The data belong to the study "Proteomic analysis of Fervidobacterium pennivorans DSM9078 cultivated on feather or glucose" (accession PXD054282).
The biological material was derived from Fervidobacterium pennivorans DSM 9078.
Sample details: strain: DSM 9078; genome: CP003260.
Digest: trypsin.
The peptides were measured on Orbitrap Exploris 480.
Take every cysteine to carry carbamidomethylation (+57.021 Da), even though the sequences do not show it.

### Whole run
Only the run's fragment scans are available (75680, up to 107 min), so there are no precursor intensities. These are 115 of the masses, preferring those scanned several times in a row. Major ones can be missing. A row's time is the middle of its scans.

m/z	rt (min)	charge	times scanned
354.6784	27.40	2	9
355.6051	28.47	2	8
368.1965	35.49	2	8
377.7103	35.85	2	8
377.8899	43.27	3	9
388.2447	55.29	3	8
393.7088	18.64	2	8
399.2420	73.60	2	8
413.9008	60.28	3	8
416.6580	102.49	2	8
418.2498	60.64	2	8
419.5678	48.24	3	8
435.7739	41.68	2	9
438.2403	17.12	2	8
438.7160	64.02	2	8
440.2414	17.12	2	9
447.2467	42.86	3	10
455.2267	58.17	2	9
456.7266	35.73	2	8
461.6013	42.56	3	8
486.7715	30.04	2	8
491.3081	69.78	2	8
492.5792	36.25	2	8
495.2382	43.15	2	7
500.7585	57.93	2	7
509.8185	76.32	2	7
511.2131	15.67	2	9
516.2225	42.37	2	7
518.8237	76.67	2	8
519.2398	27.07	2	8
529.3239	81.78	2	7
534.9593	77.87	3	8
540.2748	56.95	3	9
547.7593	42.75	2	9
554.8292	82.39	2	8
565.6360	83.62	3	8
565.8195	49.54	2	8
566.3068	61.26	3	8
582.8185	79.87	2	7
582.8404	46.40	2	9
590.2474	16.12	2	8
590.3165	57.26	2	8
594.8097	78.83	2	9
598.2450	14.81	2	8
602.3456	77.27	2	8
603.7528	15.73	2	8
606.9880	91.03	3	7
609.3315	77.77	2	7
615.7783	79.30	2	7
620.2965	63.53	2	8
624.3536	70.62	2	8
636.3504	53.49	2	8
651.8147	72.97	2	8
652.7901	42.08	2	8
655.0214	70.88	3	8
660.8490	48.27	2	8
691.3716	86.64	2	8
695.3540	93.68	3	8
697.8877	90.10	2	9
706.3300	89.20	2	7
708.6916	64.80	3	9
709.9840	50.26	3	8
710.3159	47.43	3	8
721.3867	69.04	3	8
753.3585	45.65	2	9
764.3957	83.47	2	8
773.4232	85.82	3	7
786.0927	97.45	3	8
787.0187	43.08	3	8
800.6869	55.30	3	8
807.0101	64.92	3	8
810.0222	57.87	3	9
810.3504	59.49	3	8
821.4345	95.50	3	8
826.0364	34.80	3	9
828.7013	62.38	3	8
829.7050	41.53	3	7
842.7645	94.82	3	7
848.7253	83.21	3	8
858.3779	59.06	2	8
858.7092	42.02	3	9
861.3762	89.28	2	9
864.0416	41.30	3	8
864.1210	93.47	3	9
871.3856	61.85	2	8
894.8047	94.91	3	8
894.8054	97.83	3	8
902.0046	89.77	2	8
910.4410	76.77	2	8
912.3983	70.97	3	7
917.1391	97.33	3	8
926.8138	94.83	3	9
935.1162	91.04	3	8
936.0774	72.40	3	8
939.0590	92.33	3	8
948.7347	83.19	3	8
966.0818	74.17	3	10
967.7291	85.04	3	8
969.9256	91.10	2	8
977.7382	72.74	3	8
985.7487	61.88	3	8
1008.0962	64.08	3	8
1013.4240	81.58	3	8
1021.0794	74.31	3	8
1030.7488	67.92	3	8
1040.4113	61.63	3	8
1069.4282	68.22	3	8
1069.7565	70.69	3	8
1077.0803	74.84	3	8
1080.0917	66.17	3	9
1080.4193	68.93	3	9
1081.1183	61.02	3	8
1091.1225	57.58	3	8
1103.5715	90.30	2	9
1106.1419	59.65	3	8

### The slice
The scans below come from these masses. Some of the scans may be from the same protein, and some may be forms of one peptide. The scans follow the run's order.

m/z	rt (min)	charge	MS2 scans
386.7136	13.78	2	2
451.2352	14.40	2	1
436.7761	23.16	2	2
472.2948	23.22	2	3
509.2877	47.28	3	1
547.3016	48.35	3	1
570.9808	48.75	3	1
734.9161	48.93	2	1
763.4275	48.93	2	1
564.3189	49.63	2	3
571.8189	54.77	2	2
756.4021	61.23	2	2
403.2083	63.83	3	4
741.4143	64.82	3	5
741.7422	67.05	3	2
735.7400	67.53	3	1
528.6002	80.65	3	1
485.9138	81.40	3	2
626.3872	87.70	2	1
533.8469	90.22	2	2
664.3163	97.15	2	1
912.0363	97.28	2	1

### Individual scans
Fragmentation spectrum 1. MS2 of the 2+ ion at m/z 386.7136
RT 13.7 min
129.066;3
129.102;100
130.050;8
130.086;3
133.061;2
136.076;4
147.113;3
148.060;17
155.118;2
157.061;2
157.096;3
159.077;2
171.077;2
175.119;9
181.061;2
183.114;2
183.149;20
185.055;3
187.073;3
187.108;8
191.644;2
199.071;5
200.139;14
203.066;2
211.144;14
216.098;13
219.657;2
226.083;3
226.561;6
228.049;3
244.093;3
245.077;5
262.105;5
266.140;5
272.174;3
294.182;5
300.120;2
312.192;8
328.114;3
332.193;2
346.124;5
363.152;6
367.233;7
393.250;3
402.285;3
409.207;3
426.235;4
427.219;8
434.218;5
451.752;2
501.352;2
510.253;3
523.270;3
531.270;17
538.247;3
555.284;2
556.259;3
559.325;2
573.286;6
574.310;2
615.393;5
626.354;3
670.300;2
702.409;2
Shortlist:
1. AKPITNE	high, 90%
Ion assignments: y1 at 148.06; y2 at 262.11; y3 at 363.15; y5 at 573.29; b2 at 200.14; y1-H2O at 130.05; y2-H2O at 244.09; y2-NH3 at 245.08; y3-NH3 at 346.12; y5-H2O at 555.28; y5-NH3 at 556.26; b2-NH3 at 183.11; b4-NH3 at 393.25

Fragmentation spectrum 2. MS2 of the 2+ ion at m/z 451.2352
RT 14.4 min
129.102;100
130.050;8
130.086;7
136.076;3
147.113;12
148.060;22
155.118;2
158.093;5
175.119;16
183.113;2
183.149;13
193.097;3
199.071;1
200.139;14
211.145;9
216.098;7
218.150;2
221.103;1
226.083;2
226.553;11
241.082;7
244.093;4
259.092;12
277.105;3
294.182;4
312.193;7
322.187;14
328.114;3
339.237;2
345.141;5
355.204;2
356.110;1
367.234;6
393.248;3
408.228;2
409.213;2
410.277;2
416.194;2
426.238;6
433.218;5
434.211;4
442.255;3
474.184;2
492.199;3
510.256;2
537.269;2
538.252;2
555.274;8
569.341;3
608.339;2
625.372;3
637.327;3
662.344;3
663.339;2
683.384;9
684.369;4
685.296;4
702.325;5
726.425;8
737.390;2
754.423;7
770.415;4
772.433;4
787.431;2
Compared with scan 1, the neutral mass is about 129.04 Da heavier. Recurring here: that scan's b2 and y1. Shifted by that mass: scan 1's y3 to 492.20 (y4 here), y5 to 702.33 (y6 here).
Shortlist:
1. AKPITNEE	high, 90%
Ion assignments: y1 at 148.06; y2 at 277.11; y4 at 492.20; y6 at 702.33; b2 at 200.14; b4 at 410.28; b6 at 625.37; b7 at 754.42; y1-H2O at 130.05; y2-H2O at 259.09; y4-H2O at 474.18; y6-NH3 at 685.30; b2-NH3 at 183.11; b4-NH3 at 393.25; b6-NH3 at 608.34; b7-NH3 at 737.39; internal-PIT-H2O at 294.18; internal-PIT at 312.19; internal-TNE at 345.14; internal-PITN at 426.24

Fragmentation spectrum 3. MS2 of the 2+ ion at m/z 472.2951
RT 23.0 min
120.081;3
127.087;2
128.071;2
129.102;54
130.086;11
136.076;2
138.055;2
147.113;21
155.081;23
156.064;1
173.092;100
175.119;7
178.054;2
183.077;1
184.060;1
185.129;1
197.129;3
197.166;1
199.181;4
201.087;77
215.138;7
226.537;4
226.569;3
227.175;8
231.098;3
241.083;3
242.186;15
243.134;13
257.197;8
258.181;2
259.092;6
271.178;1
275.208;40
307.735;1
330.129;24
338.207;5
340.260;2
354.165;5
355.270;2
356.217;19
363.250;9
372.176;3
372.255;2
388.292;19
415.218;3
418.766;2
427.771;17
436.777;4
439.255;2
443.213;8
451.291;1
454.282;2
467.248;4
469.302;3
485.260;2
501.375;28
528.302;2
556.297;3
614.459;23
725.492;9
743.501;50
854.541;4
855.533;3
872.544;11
Shortlist:
1. AEEILIKK	very high, 99%
Ion assignments: y1 at 147.11; y2 at 275.21; y3 at 388.29; y4 at 501.38; y5 at 614.46; y5++ at 307.74; y6 at 743.50; y6++ at 372.26; y7 at 872.54; y7++ at 436.78; b2 at 201.09; b3 at 330.13; b4 at 443.21; b5 at 556.30; y1-H2O at 129.10; y1-NH3 at 130.09; y2-H2O at 257.20; y2-NH3 at 258.18; y6-H2O at 725.49; y6-H2O++ at 363.25; y7-H2O at 854.54; y7-H2O++ at 427.77; b2-H2O at 183.08; a2 at 173.09; a4 at 415.22; a5 at 528.30; internal-IL-CO at 199.18; internal-EI-CO at 215.14; internal-IL at 227.18; internal-EE-CO at 231.10; internal-EE-H2O at 241.08; internal-IK at 242.19; internal-EI at 243.13; internal-EE at 259.09; internal-EIL-H2O at 338.21; internal-ILI at 340.26; internal-EEI-H2O at 354.17; internal-LIK at 355.27; internal-EIL at 356.22; internal-EEI at 372.18; internal-EILI at 469.30; internal-EEIL at 485.26

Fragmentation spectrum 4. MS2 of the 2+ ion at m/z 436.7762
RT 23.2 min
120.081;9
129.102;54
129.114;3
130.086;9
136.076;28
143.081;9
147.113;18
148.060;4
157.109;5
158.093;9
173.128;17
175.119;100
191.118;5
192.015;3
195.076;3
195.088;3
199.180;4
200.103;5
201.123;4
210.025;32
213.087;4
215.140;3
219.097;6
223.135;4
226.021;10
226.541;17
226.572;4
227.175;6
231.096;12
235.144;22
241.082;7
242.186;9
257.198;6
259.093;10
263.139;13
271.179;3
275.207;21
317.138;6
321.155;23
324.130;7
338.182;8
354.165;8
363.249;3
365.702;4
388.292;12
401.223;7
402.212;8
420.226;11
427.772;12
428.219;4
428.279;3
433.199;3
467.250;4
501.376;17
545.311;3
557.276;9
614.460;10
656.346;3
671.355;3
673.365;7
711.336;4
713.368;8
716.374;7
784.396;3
Compared with scan 3, this peptide measures about 71.04 Da lighter. Shared peaks include scan 3's y1, y2, y3, y4 and y5. Moved by the same mass: scan 3's b3 to 259.09 (b2 here).
Shortlist:
1. EEILIKK	very high, 99%
Ion assignments: y1 at 147.11; y2 at 275.21; y3 at 388.29; y4 at 501.38; y5 at 614.46; b2 at 259.09; y1-H2O at 129.10; y1-NH3 at 130.09; y2-H2O at 257.20; y6-H2O++ at 363.25; b2-H2O at 241.08; b3-H2O at 354.17; b4-H2O at 467.25; a2 at 231.10; prec-H2O++ at 427.77

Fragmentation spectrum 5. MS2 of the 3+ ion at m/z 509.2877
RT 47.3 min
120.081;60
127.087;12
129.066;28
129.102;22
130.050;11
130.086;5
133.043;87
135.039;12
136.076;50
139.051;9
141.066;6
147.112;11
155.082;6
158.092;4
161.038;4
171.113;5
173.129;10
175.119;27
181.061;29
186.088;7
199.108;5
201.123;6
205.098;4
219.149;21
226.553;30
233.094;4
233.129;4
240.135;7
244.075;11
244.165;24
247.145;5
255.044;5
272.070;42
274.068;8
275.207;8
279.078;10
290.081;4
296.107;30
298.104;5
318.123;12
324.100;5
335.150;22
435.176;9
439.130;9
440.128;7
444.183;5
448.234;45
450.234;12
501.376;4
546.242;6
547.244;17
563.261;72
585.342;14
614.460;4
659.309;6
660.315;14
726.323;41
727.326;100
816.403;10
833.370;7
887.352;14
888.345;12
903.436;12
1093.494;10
Against scan 3, this peptide measures about 582.27 Da heavier. Recurring here: scan 3's y1, y2, y4 and y5.
Shortlist:
1. GPTTPEAEEILIKK	moderate, 80%
Ion assignments: y1 at 147.11; y2 at 275.21; y4 at 501.38; y5 at 614.46; y10++ at 585.34; b2 at 155.08; y1-H2O at 129.10; y1-NH3 at 130.09; a2 at 127.09

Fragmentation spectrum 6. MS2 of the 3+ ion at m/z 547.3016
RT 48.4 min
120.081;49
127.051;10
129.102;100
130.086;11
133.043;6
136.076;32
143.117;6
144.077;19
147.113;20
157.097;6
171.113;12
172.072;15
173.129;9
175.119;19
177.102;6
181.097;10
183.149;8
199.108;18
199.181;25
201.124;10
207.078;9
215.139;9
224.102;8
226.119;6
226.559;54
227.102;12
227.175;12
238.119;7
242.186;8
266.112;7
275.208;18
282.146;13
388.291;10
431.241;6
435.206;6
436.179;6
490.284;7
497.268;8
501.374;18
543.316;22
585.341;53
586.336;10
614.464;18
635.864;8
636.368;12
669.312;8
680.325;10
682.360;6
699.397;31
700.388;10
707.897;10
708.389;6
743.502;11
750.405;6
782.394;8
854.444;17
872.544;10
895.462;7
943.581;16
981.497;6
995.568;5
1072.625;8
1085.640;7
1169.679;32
Against scan 3, this peptide measures about 696.31 Da heavier. Recurring here: that scan's y1, y2, y3, y4, y5, y6 and y7.
Shortlist:
1. NGPTTPEAEEILIKK	very high, 99%
Ion assignments: y1 at 147.11; y2 at 275.21; y3 at 388.29; y4 at 501.37; y5 at 614.46; y6 at 743.50; y7 at 872.54; y8 at 943.58; y9 at 1072.63; y10 at 1169.68; y10++ at 585.34; y11++ at 635.86; b2 at 172.07; y1-H2O at 129.10; y1-NH3 at 130.09; a2 at 144.08; internal-PEAEEI at 669.31; y11++ M+1 at 636.37

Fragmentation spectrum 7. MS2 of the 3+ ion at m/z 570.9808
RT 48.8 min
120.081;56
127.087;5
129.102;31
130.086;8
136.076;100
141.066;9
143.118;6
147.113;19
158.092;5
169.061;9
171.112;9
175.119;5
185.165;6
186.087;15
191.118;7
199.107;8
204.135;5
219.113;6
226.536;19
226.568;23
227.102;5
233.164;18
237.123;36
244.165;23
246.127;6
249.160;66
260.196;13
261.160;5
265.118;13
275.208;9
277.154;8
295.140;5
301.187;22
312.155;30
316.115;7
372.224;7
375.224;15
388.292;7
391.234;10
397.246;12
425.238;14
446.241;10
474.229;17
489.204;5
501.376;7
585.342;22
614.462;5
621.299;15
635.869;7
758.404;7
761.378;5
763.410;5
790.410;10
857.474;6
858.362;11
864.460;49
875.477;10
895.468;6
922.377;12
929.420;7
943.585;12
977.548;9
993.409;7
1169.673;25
Relative to scan 6, the neutral mass is about 71.04 Da heavier. The peaks in common include scan 6's y2, y3, y4, y5, y8, y10, y10++ and y11++.
Shortlist:
1. ANGPTTPEAEEILIKK	very high, 99%
Ion assignments: y1 at 147.11; y2 at 275.21; y3 at 388.29; y4 at 501.38; y5 at 614.46; y8 at 943.59; y10 at 1169.67; y10++ at 585.34; y11++ at 635.87; b2 at 186.09; y1-H2O at 129.10; y1-NH3 at 130.09; b2-NH3 at 169.06; b7-H2O at 621.30; a2 at 158.09

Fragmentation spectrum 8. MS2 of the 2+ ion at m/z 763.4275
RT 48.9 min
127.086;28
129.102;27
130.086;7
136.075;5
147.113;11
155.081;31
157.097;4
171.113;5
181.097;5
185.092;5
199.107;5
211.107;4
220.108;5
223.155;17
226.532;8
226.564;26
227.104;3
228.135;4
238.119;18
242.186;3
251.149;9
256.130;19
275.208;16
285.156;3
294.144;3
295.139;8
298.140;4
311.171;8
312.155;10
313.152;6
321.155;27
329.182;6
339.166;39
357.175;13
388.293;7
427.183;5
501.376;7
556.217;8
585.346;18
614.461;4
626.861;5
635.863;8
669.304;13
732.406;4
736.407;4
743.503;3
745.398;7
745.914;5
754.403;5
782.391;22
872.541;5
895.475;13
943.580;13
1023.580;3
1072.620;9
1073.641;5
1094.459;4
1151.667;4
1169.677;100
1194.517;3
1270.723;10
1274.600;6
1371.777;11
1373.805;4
Against scan 6, this peptide measures about 114.04 Da lighter. Shared peaks include scan 6's y5, y6, y7, y8, y9, y10, y10++ and y11++.
Shortlist:
1. GPTTPEAEEILIKK	very high, 99%
Ion assignments: y1 at 147.11; y2 at 275.21; y3 at 388.29; y4 at 501.38; y5 at 614.46; y6 at 743.50; y7 at 872.54; y8 at 943.58; y9 at 1072.62; y10 at 1169.68; y10++ at 585.35; y11 at 1270.72; y11++ at 635.86; y12 at 1371.78; b2 at 155.08; b3 at 256.13; b4 at 357.18; y1-H2O at 129.10; y1-NH3 at 130.09; y10-H2O at 1151.67; y11-H2O++ at 626.86; b3-H2O at 238.12; b4-H2O at 339.17; a2 at 127.09; a3 at 228.14; a4 at 329.18; internal-PT-CO at 171.11; internal-PT-H2O at 181.10; internal-PT at 199.11; internal-PE at 227.10; internal-IK at 242.19; internal-PEA at 298.14; internal-PEAE at 427.18

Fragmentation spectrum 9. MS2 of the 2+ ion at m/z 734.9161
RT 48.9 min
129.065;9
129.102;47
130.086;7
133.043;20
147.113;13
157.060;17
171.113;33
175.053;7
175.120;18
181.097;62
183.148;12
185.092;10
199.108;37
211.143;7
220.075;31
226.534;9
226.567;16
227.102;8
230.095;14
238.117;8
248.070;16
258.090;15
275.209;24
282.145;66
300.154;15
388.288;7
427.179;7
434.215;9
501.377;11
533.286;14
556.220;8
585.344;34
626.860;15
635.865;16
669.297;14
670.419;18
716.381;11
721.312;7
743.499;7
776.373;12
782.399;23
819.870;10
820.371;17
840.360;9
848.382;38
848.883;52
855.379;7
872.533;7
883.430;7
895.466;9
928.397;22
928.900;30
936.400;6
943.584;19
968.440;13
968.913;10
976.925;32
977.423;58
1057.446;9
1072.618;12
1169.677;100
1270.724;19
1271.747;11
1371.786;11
Against scan 8, the neutral mass is about 57.02 Da lighter. Recurring here: that scan's y7, y8, y9, y10, y10++, y11, y11++ and y12. Moved by the same mass: that scan's b3 to 199.11 (b2 here), b4 to 300.15 (b3 here).
Shortlist:
1. PTTPEAEEILIKK	very high, 99%
Ion assignments: y1 at 147.11; y2 at 275.21; y3 at 388.29; y4 at 501.38; y6 at 743.50; y7 at 872.53; y8 at 943.58; y9 at 1072.62; y10 at 1169.68; y10++ at 585.34; y11 at 1270.72; y11++ at 635.87; y12 at 1371.79; b2 at 199.11; b3 at 300.15; b8 at 855.38; b9 at 968.44; y1-H2O at 129.10; y1-NH3 at 130.09; y11-H2O++ at 626.86; b2-H2O at 181.10; b3-H2O at 282.15; a2 at 171.11; internal-PE at 227.10; internal-PEAE at 427.18

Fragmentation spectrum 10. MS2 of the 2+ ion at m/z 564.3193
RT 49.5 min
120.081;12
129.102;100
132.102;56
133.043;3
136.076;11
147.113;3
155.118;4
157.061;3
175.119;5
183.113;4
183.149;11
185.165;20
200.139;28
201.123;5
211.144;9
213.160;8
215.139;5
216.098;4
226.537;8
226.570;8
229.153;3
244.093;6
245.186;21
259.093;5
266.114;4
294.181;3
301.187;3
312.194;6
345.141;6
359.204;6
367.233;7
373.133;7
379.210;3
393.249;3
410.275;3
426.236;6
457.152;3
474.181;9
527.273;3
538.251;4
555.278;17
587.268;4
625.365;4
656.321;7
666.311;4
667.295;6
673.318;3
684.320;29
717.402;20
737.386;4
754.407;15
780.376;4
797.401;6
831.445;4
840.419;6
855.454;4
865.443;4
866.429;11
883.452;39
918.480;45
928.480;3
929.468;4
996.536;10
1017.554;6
Compared with scan 2, the neutral mass is about 226.17 Da heavier. The peaks in common include that scan's b2, b4, b6 and b7.
Shortlist:
1. AKPITNEELL	very high, 98%
Ion assignments: y1 at 132.10; y2 at 245.19; y7 at 831.45; b2 at 200.14; b4 at 410.28; b6 at 625.37; b7 at 754.41; b8 at 883.45; b9 at 996.54; b2-NH3 at 183.11; b4-NH3 at 393.25; b7-NH3 at 737.39; b8-H2O at 865.44; b8-NH3 at 866.43; a8 at 855.45; internal-PIT-H2O at 294.18; internal-PIT at 312.19; internal-TNE at 345.14; internal-NEE at 373.13; internal-PITN at 426.24; internal-TNEE at 474.18; internal-PITNE at 555.28; internal-PITNEE at 684.32

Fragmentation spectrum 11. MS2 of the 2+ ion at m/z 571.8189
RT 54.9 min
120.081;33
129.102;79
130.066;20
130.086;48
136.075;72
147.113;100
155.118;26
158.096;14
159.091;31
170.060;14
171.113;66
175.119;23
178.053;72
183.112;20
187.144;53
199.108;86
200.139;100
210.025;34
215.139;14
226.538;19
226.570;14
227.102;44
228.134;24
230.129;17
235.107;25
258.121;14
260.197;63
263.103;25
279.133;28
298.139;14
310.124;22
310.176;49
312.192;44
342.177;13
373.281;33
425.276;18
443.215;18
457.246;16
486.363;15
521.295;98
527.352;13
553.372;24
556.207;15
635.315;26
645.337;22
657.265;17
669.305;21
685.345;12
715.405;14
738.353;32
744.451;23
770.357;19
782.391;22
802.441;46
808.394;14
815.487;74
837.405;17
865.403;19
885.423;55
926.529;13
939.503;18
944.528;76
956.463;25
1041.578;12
Shortlist:
1. TPEAEEILIK	very high, 99%
Ion assignments: y1 at 147.11; y2 at 260.20; y3 at 373.28; y4 at 486.36; y6 at 744.45; y7 at 815.49; y8 at 944.53; y9 at 1041.58; y9++ at 521.30; b2 at 199.11; b7 at 770.36; y1-H2O at 129.10; y1-NH3 at 130.09; a2 at 171.11; internal-PEA at 298.14; internal-AEEI at 443.22; internal-PEAEEI at 669.31

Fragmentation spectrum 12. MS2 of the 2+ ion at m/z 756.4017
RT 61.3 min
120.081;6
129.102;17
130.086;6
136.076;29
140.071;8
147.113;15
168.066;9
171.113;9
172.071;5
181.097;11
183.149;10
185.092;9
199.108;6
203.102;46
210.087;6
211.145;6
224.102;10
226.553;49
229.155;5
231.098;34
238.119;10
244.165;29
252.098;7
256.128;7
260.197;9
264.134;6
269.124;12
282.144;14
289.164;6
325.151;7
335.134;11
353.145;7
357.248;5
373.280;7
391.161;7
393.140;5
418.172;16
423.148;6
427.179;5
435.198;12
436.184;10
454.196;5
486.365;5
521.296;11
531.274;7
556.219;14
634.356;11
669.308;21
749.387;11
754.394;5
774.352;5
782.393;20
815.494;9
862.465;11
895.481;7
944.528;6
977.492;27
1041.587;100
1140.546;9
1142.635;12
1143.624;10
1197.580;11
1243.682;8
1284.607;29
Compared with scan 6, the neutral mass is about 128.09 Da lighter. Shared peaks include that scan's b2 and y1. Shifted by that mass: that scan's y3 to 260.20 (y2 here), y4 to 373.28 (y3 here), y5 to 486.37 (y4 here), y8 to 815.49 (y7 here), y9 to 944.53 (y8 here).
Shortlist:
1. NGPTTPEAEEILIK	very high, 99%
Ion assignments: y1 at 147.11; y2 at 260.20; y3 at 373.28; y4 at 486.37; y7 at 815.49; y8 at 944.53; y9 at 1041.59; y9++ at 521.30; y10 at 1142.64; y11 at 1243.68; b2 at 172.07; b3 at 269.12; y1-H2O at 129.10; y1-NH3 at 130.09; b3-NH3 at 252.10; b4-NH3 at 353.15; b5-NH3 at 454.20; internal-GPT-H2O at 238.12; internal-GPT at 256.13; internal-PEAEEI at 669.31

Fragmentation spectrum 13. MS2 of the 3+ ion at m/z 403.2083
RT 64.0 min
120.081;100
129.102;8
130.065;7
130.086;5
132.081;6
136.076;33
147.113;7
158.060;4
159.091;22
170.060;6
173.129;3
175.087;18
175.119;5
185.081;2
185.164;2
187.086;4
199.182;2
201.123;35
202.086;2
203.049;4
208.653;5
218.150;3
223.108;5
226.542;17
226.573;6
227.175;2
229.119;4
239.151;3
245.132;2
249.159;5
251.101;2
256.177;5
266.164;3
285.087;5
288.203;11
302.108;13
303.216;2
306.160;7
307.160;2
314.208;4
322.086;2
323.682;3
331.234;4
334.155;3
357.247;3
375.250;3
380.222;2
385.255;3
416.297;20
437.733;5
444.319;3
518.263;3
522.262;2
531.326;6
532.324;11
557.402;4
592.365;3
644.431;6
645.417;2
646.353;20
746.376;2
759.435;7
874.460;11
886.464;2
Shortlist:
1. FWDIDDIRK	very high, 99%
Ion assignments: y1 at 147.11; y2 at 303.22; y3 at 416.30; y3++ at 208.65; y4 at 531.33; y4++ at 266.16; y5 at 646.35; y5++ at 323.68; y6 at 759.44; y6++ at 380.22; y7 at 874.46; y7++ at 437.73; b2 at 334.16; y1-H2O at 129.10; y1-NH3 at 130.09; y8-NH3++ at 522.26; a2 at 306.16; internal-DI-CO at 201.12; internal-DI at 229.12; imm. F at 120.08; imm. W at 159.09

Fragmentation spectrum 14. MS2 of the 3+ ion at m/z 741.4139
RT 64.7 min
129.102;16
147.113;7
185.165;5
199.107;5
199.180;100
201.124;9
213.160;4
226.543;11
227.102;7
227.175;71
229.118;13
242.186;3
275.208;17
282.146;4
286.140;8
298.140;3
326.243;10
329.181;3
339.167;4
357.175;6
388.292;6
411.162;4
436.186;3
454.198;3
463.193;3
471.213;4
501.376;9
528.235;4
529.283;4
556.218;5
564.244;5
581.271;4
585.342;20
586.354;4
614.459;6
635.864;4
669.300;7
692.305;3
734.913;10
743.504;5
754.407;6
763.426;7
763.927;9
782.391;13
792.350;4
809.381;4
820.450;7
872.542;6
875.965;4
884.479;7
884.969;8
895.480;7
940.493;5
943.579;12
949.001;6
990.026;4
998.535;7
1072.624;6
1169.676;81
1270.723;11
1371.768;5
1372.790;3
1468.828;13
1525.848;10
Compared with scan 7, this peptide measures about 511.30 Da heavier. Shared peaks include scan 7's y2, y3, y4, y5, y8, y10, y10++ and y11++.
Shortlist:
1. IIVEGANGPTTPEAEEILIKK	very high, 99%
Ion assignments: y1 at 147.11; y2 at 275.21; y3 at 388.29; y4 at 501.38; y5 at 614.46; y6 at 743.50; y7 at 872.54; y8 at 943.58; y9 at 1072.62; y10 at 1169.68; y10++ at 585.34; y11 at 1270.72; y11++ at 635.86; y12 at 1371.77; y13 at 1468.83; y13++ at 734.91; y14 at 1525.85; y14++ at 763.43; y15++ at 820.45; y17++ at 884.48; y18++ at 949.00; y19++ at 998.54; b2 at 227.18; b3 at 326.24; b8 at 754.41; y1-H2O at 129.10; y17-NH3++ at 875.97; y18-NH3++ at 940.49; y19-NH3++ at 990.03; a2 at 199.18; internal-IV-CO at 185.17; internal-PT at 199.11; internal-VE-CO at 201.12; internal-IV at 213.16; internal-PE at 227.10; internal-VE at 229.12; internal-IK at 242.19; internal-VEG at 286.14; internal-PEA at 298.14; internal-VEGA at 357.18; y14++ M+1 at 763.93

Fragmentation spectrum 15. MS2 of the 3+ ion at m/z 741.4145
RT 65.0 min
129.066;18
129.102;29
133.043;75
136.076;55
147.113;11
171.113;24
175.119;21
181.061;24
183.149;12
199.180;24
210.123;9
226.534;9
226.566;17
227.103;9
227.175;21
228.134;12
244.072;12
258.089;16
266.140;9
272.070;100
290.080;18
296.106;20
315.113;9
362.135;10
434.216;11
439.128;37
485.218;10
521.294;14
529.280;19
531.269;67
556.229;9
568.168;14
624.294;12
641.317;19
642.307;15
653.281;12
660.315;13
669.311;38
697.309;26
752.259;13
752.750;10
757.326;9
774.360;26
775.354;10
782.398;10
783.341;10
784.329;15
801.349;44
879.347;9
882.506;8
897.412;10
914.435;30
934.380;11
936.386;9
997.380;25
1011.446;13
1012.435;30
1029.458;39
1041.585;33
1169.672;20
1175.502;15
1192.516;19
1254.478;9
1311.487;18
Shortlist:
1. IIVEGANGPTTPEAEEILIKK	very low, 35%
Ion assignments: y1 at 147.11; y10 at 1169.67; b2 at 227.18; y1-H2O at 129.10; a2 at 199.18

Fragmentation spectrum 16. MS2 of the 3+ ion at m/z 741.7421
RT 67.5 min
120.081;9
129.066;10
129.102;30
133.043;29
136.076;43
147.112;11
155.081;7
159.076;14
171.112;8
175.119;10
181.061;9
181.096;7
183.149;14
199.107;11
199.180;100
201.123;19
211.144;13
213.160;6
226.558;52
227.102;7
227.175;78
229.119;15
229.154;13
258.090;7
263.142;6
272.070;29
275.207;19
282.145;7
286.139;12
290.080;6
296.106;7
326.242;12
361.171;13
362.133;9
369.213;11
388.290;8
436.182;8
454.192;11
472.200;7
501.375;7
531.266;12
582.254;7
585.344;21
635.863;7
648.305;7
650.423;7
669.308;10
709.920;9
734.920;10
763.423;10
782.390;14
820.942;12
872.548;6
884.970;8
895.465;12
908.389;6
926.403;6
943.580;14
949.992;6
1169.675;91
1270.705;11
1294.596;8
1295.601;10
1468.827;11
Compared with scan 14, the neutral mass is about 0.98 Da heavier. The peaks in common include scan 14's y8, y10, y10++, y11, y11++, y13, y13++ and y14++. Shifted by that mass, divided by the ion's charge: that scan's y15++ to 820.94, y17++ to 884.97.
Shortlist:
1. IIVEGAN(+0.98)GPTTPEAEEILIKK	very high, 98%
Ion assignments: y1 at 147.11; y2 at 275.21; y3 at 388.29; y4 at 501.38; y7 at 872.55; y8 at 943.58; y10 at 1169.68; y10++ at 585.34; y11 at 1270.71; y11++ at 635.86; y13 at 1468.83; y13++ at 734.92; y14++ at 763.42; y15++ at 820.94; y17++ at 884.97; b2 at 227.18; b3 at 326.24; y1-H2O at 129.10; a2 at 199.18; internal-GA at 129.07; internal-GP at 155.08; internal-PT-CO at 171.11; internal-PT-H2O at 181.10; internal-PT at 199.11; internal-VE-CO at 201.12; internal-IV at 213.16; internal-PE at 227.10; internal-VE at 229.12; internal-VEG at 286.14; internal-PEAEEI at 669.31

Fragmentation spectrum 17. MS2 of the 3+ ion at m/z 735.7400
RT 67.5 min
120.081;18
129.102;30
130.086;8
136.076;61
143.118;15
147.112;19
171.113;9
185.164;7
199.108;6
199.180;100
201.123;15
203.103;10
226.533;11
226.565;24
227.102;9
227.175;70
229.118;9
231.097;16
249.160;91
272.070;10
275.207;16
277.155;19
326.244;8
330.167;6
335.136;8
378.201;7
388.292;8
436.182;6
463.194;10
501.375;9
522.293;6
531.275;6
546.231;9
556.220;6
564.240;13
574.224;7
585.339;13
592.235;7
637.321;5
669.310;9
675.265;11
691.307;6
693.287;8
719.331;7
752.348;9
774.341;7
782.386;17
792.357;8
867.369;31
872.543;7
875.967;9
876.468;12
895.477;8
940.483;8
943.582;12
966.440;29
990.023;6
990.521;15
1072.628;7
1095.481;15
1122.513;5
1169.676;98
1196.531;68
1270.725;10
Against scan 14, the neutral mass is about 17.02 Da lighter. Recurring here: that scan's y3, y4, y7, y8, y9, y10, y10++ and y11. Shifted by that mass, divided by the ion's charge: that scan's y17++ to 875.97, y18++ to 940.48, y19++ to 990.02.
Shortlist:
1. IIVEGAN(-17.03)GPTTPEAEEILIKK	moderate, 65%
Ion assignments: y1 at 147.11; y2 at 275.21; y3 at 388.29; y4 at 501.38; y7 at 872.54; y8 at 943.58; y9 at 1072.63; y10 at 1169.68; y10++ at 585.34; y11 at 1270.73; y17++ at 875.97; y18++ at 940.48; y19++ at 990.02; b2 at 227.18; b3 at 326.24; y1-H2O at 129.10; y1-NH3 at 130.09; a2 at 199.18; internal-PEAEEI at 669.31; y17++ M+1 at 876.47; y19++ M+1 at 990.52

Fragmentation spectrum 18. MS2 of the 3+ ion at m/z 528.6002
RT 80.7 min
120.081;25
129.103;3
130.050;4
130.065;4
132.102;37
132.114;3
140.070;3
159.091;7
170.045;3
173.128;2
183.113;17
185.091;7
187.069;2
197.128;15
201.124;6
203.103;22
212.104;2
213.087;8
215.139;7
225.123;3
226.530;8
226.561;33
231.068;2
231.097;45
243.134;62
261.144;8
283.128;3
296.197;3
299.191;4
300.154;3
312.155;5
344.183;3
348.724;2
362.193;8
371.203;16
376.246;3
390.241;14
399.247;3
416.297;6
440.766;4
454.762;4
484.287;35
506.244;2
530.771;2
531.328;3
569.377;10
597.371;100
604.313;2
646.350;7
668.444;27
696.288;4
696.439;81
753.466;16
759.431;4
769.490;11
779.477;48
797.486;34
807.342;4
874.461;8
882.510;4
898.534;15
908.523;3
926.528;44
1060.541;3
Compared with scan 13, the neutral mass is about 376.18 Da heavier. Recurring here: scan 13's y3, y4, y5, y6 and y7.
Shortlist:
1. QTFFWDIDDIRK	high, 90%
Ion assignments: y3 at 416.30; y4 at 531.33; y5 at 646.35; y6 at 759.43; y7 at 874.46; y8 at 1060.54; y8++ at 530.77; y9++ at 604.31; y1-H2O at 129.10; b2-H2O at 212.10; b2-NH3 at 213.09; b4-H2O at 506.24; b6-H2O at 807.34; imm. F at 120.08; imm. W at 159.09

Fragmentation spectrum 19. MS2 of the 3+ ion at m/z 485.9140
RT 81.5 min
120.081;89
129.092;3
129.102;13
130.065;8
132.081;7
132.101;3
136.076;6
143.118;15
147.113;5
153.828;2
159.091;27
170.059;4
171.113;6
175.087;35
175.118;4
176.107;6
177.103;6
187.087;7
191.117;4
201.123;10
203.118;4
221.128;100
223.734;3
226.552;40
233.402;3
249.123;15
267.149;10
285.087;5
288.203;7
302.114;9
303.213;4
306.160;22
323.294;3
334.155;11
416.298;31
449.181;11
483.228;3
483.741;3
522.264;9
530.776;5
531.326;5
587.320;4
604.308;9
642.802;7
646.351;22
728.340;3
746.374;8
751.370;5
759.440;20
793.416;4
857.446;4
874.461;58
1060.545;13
Against scan 18, this peptide measures about 128.06 Da lighter. The peaks in common include that scan's y3, y4, y5, y6, y7, y8, y8++ and y9++.
Shortlist:
1. TFFWDIDDIRK	very high, 99%
Ion assignments: y1 at 147.11; y2 at 303.21; y3 at 416.30; y4 at 531.33; y5 at 646.35; y6 at 759.44; y7 at 874.46; y8 at 1060.55; y8++ at 530.78; y9++ at 604.31; b2 at 249.12; y1-H2O at 129.10; y7-NH3 at 857.45; y8-NH3++ at 522.26; a2 at 221.13; internal-WD at 302.11; internal-FW-CO at 306.16; internal-FW at 334.16; internal-FWD at 449.18; imm. F at 120.08; imm. W at 159.09

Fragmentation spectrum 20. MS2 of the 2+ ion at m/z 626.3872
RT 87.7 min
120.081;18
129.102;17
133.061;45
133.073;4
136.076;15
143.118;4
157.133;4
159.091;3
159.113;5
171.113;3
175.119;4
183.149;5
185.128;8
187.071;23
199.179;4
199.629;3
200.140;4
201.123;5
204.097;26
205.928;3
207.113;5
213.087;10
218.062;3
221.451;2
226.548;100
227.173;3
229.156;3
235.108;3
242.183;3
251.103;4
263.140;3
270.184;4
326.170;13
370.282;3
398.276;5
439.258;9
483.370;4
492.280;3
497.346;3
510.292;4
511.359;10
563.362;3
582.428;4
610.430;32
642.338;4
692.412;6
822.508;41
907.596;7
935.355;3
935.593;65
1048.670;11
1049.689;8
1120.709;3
Shortlist:
1. KGVLIVPDILAN	very high, 99%
Ion assignments: y1 at 133.06; y2 at 204.10; y6 at 642.34; b4 at 398.28; b5 at 511.36; b6 at 610.43; b8 at 822.51; b9 at 935.59; b10 at 1048.67; y2-NH3 at 187.07; a4 at 370.28; a9 at 907.60; internal-LA-CO at 157.13; internal-LA at 185.13; internal-LI-CO at 199.18; internal-PD at 213.09; internal-LI at 227.17; internal-PDI at 326.17; internal-PDIL at 439.26; internal-PDILA at 510.29

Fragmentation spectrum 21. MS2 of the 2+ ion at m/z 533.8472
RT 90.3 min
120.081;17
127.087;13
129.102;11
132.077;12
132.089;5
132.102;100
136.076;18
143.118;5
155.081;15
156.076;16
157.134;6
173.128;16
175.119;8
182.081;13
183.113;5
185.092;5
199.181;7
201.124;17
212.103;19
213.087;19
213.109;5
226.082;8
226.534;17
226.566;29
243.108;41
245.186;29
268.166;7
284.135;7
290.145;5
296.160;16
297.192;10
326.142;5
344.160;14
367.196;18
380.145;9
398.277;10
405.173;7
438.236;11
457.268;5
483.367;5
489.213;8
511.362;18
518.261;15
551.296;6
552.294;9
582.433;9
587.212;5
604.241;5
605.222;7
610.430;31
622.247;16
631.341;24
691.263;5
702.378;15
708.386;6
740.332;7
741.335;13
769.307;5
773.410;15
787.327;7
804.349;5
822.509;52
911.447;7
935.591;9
Against scan 20, the neutral mass is about 185.08 Da lighter. Shared peaks include that scan's b4, b5, b6, b8 and b9. Shifted by that mass: scan 20's y6 to 457.27 (y4 here).
Shortlist:
1. KGVLIVPDIL	very high, 99%
Ion assignments: y1 at 132.10; y2 at 245.19; y4 at 457.27; b4 at 398.28; b5 at 511.36; b6 at 610.43; b8 at 822.51; b9 at 935.59; b3-NH3 at 268.17; a5 at 483.37; a6 at 582.43

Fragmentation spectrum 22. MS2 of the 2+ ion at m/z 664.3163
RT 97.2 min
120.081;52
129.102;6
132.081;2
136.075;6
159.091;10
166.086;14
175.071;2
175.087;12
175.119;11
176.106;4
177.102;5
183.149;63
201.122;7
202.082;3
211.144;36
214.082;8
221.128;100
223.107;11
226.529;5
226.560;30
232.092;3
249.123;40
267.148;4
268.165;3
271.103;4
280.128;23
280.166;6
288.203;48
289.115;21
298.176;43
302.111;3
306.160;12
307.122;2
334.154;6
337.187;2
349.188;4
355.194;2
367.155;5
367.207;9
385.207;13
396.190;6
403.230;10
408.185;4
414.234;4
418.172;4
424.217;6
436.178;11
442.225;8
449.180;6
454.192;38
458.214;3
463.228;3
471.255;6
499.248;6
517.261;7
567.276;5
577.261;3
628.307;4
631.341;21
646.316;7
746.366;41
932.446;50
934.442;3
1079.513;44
Compared with scan 19, this peptide measures about 128.10 Da lighter. Recurring here: that scan's b2. Shifted by that mass: scan 19's y3 to 288.20 (y2 here), y4 to 403.23 (y3 here), y6 to 631.34 (y5 here), y7 to 746.37 (y6 here), y8 to 932.45 (y7 here).
Shortlist:
1. TFFWDIDDIR	very high, 99%
Ion assignments: y1 at 175.12; y2 at 288.20; y3 at 403.23; y5 at 631.34; y6 at 746.37; y7 at 932.45; y8 at 1079.51; b2 at 249.12; b3 at 396.19; y7-NH3++ at 458.21; a2 at 221.13; internal-WD at 302.11; internal-FW-CO at 306.16; internal-FW at 334.15; internal-FWD at 449.18; imm. F at 120.08; imm. W at 159.09

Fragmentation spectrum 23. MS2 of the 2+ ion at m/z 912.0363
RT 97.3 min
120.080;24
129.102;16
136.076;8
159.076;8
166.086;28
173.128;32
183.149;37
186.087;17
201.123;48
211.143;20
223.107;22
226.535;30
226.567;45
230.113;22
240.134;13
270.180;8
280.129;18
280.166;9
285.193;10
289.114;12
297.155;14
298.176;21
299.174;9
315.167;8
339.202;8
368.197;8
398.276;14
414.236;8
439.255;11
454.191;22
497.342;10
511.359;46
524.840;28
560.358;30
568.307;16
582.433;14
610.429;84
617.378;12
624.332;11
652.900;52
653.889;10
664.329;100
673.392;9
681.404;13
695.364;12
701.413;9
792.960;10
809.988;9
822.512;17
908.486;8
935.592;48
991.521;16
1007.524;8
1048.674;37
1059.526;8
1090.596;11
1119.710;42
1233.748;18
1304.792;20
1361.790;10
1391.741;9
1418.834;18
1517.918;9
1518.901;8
Compared with scan 20, this peptide measures about 571.30 Da heavier. Shared peaks include scan 20's b4, b5, b6, b8, b9 and b10.
Shortlist:
1. KGVLIVPDILANAGGVTVS	very high, 99%
Ion assignments: b3 at 285.19; b4 at 398.28; b5 at 511.36; b6 at 610.43; b8 at 822.51; b9 at 935.59; b10 at 1048.67; b10++ at 524.84; b11 at 1119.71; b11++ at 560.36; b12 at 1233.75; b12++ at 617.38; b13 at 1304.79; b13++ at 652.90; b14++ at 681.40; b15 at 1418.83; b16 at 1517.92; b17++ at 809.99; b15-NH3++ at 701.41; a6 at 582.43; internal-AGG at 186.09; internal-GVL at 270.18; internal-GGVT at 315.17; internal-PDIL at 439.26; internal-PDILAN at 624.33

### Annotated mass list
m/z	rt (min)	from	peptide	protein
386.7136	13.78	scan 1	AKPITNE	Glutamate dehydrogenase (H9UD41)
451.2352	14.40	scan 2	AKPITNEE	Glutamate dehydrogenase (H9UD41)
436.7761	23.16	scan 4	EEILIKK	Glutamate dehydrogenase (H9UD41)
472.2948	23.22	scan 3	AEEILIKK	Glutamate dehydrogenase (H9UD41)
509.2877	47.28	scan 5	GPTTPEAEEILIKK (uncertain)	Glutamate dehydrogenase (H9UD41), if the peptide is right
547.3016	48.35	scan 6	NGPTTPEAEEILIKK	Glutamate dehydrogenase (H9UD41)
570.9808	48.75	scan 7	ANGPTTPEAEEILIKK	Glutamate dehydrogenase (H9UD41)
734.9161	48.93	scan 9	PTTPEAEEILIKK	Glutamate dehydrogenase (H9UD41)
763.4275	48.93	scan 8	GPTTPEAEEILIKK	Glutamate dehydrogenase (H9UD41)
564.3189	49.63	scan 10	AKPITNEELL	Glutamate dehydrogenase (H9UD41)
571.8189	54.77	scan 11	TPEAEEILIK	Glutamate dehydrogenase (H9UD41)
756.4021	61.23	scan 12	NGPTTPEAEEILIK	Glutamate dehydrogenase (H9UD41)
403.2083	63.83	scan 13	FWDIDDIRK	Glutamate dehydrogenase (H9UD41)
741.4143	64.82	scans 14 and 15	IIVEGANGPTTPEAEEILIKK	Glutamate dehydrogenase (H9UD41)
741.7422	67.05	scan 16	IIVEGAN(+0.98)GPTTPEAEEILIKK	Glutamate dehydrogenase (H9UD41)
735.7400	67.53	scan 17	IIVEGAN(-17.03)GPTTPEAEEILIKK (uncertain)	Glutamate dehydrogenase (H9UD41), if the peptide is right
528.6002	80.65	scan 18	QTFFWDIDDIRK	Glutamate dehydrogenase (H9UD41)
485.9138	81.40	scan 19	TFFWDIDDIRK	Glutamate dehydrogenase (H9UD41)
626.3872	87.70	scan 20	KGVLIVPDILAN	Glutamate dehydrogenase (H9UD41)
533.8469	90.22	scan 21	KGVLIVPDIL	Glutamate dehydrogenase (H9UD41)
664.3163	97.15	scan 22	TFFWDIDDIR	Glutamate dehydrogenase (H9UD41)
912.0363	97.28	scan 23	KGVLIVPDILANAGGVTVS	Glutamate dehydrogenase (H9UD41)

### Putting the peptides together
- Scans 1, 2, 3, 4, 6, 7, 8, 9, 10, 11, 12, 13, 14, 16, 18, 19, 20, 21, 22 and 23: 19 peptides of Glutamate dehydrogenase (Ferpe_1357, H9UD41). These scans cover residues 284-293, 321-359 and 368-379 of its 427 residues. Scans 5, 15 and 17 may belong here too.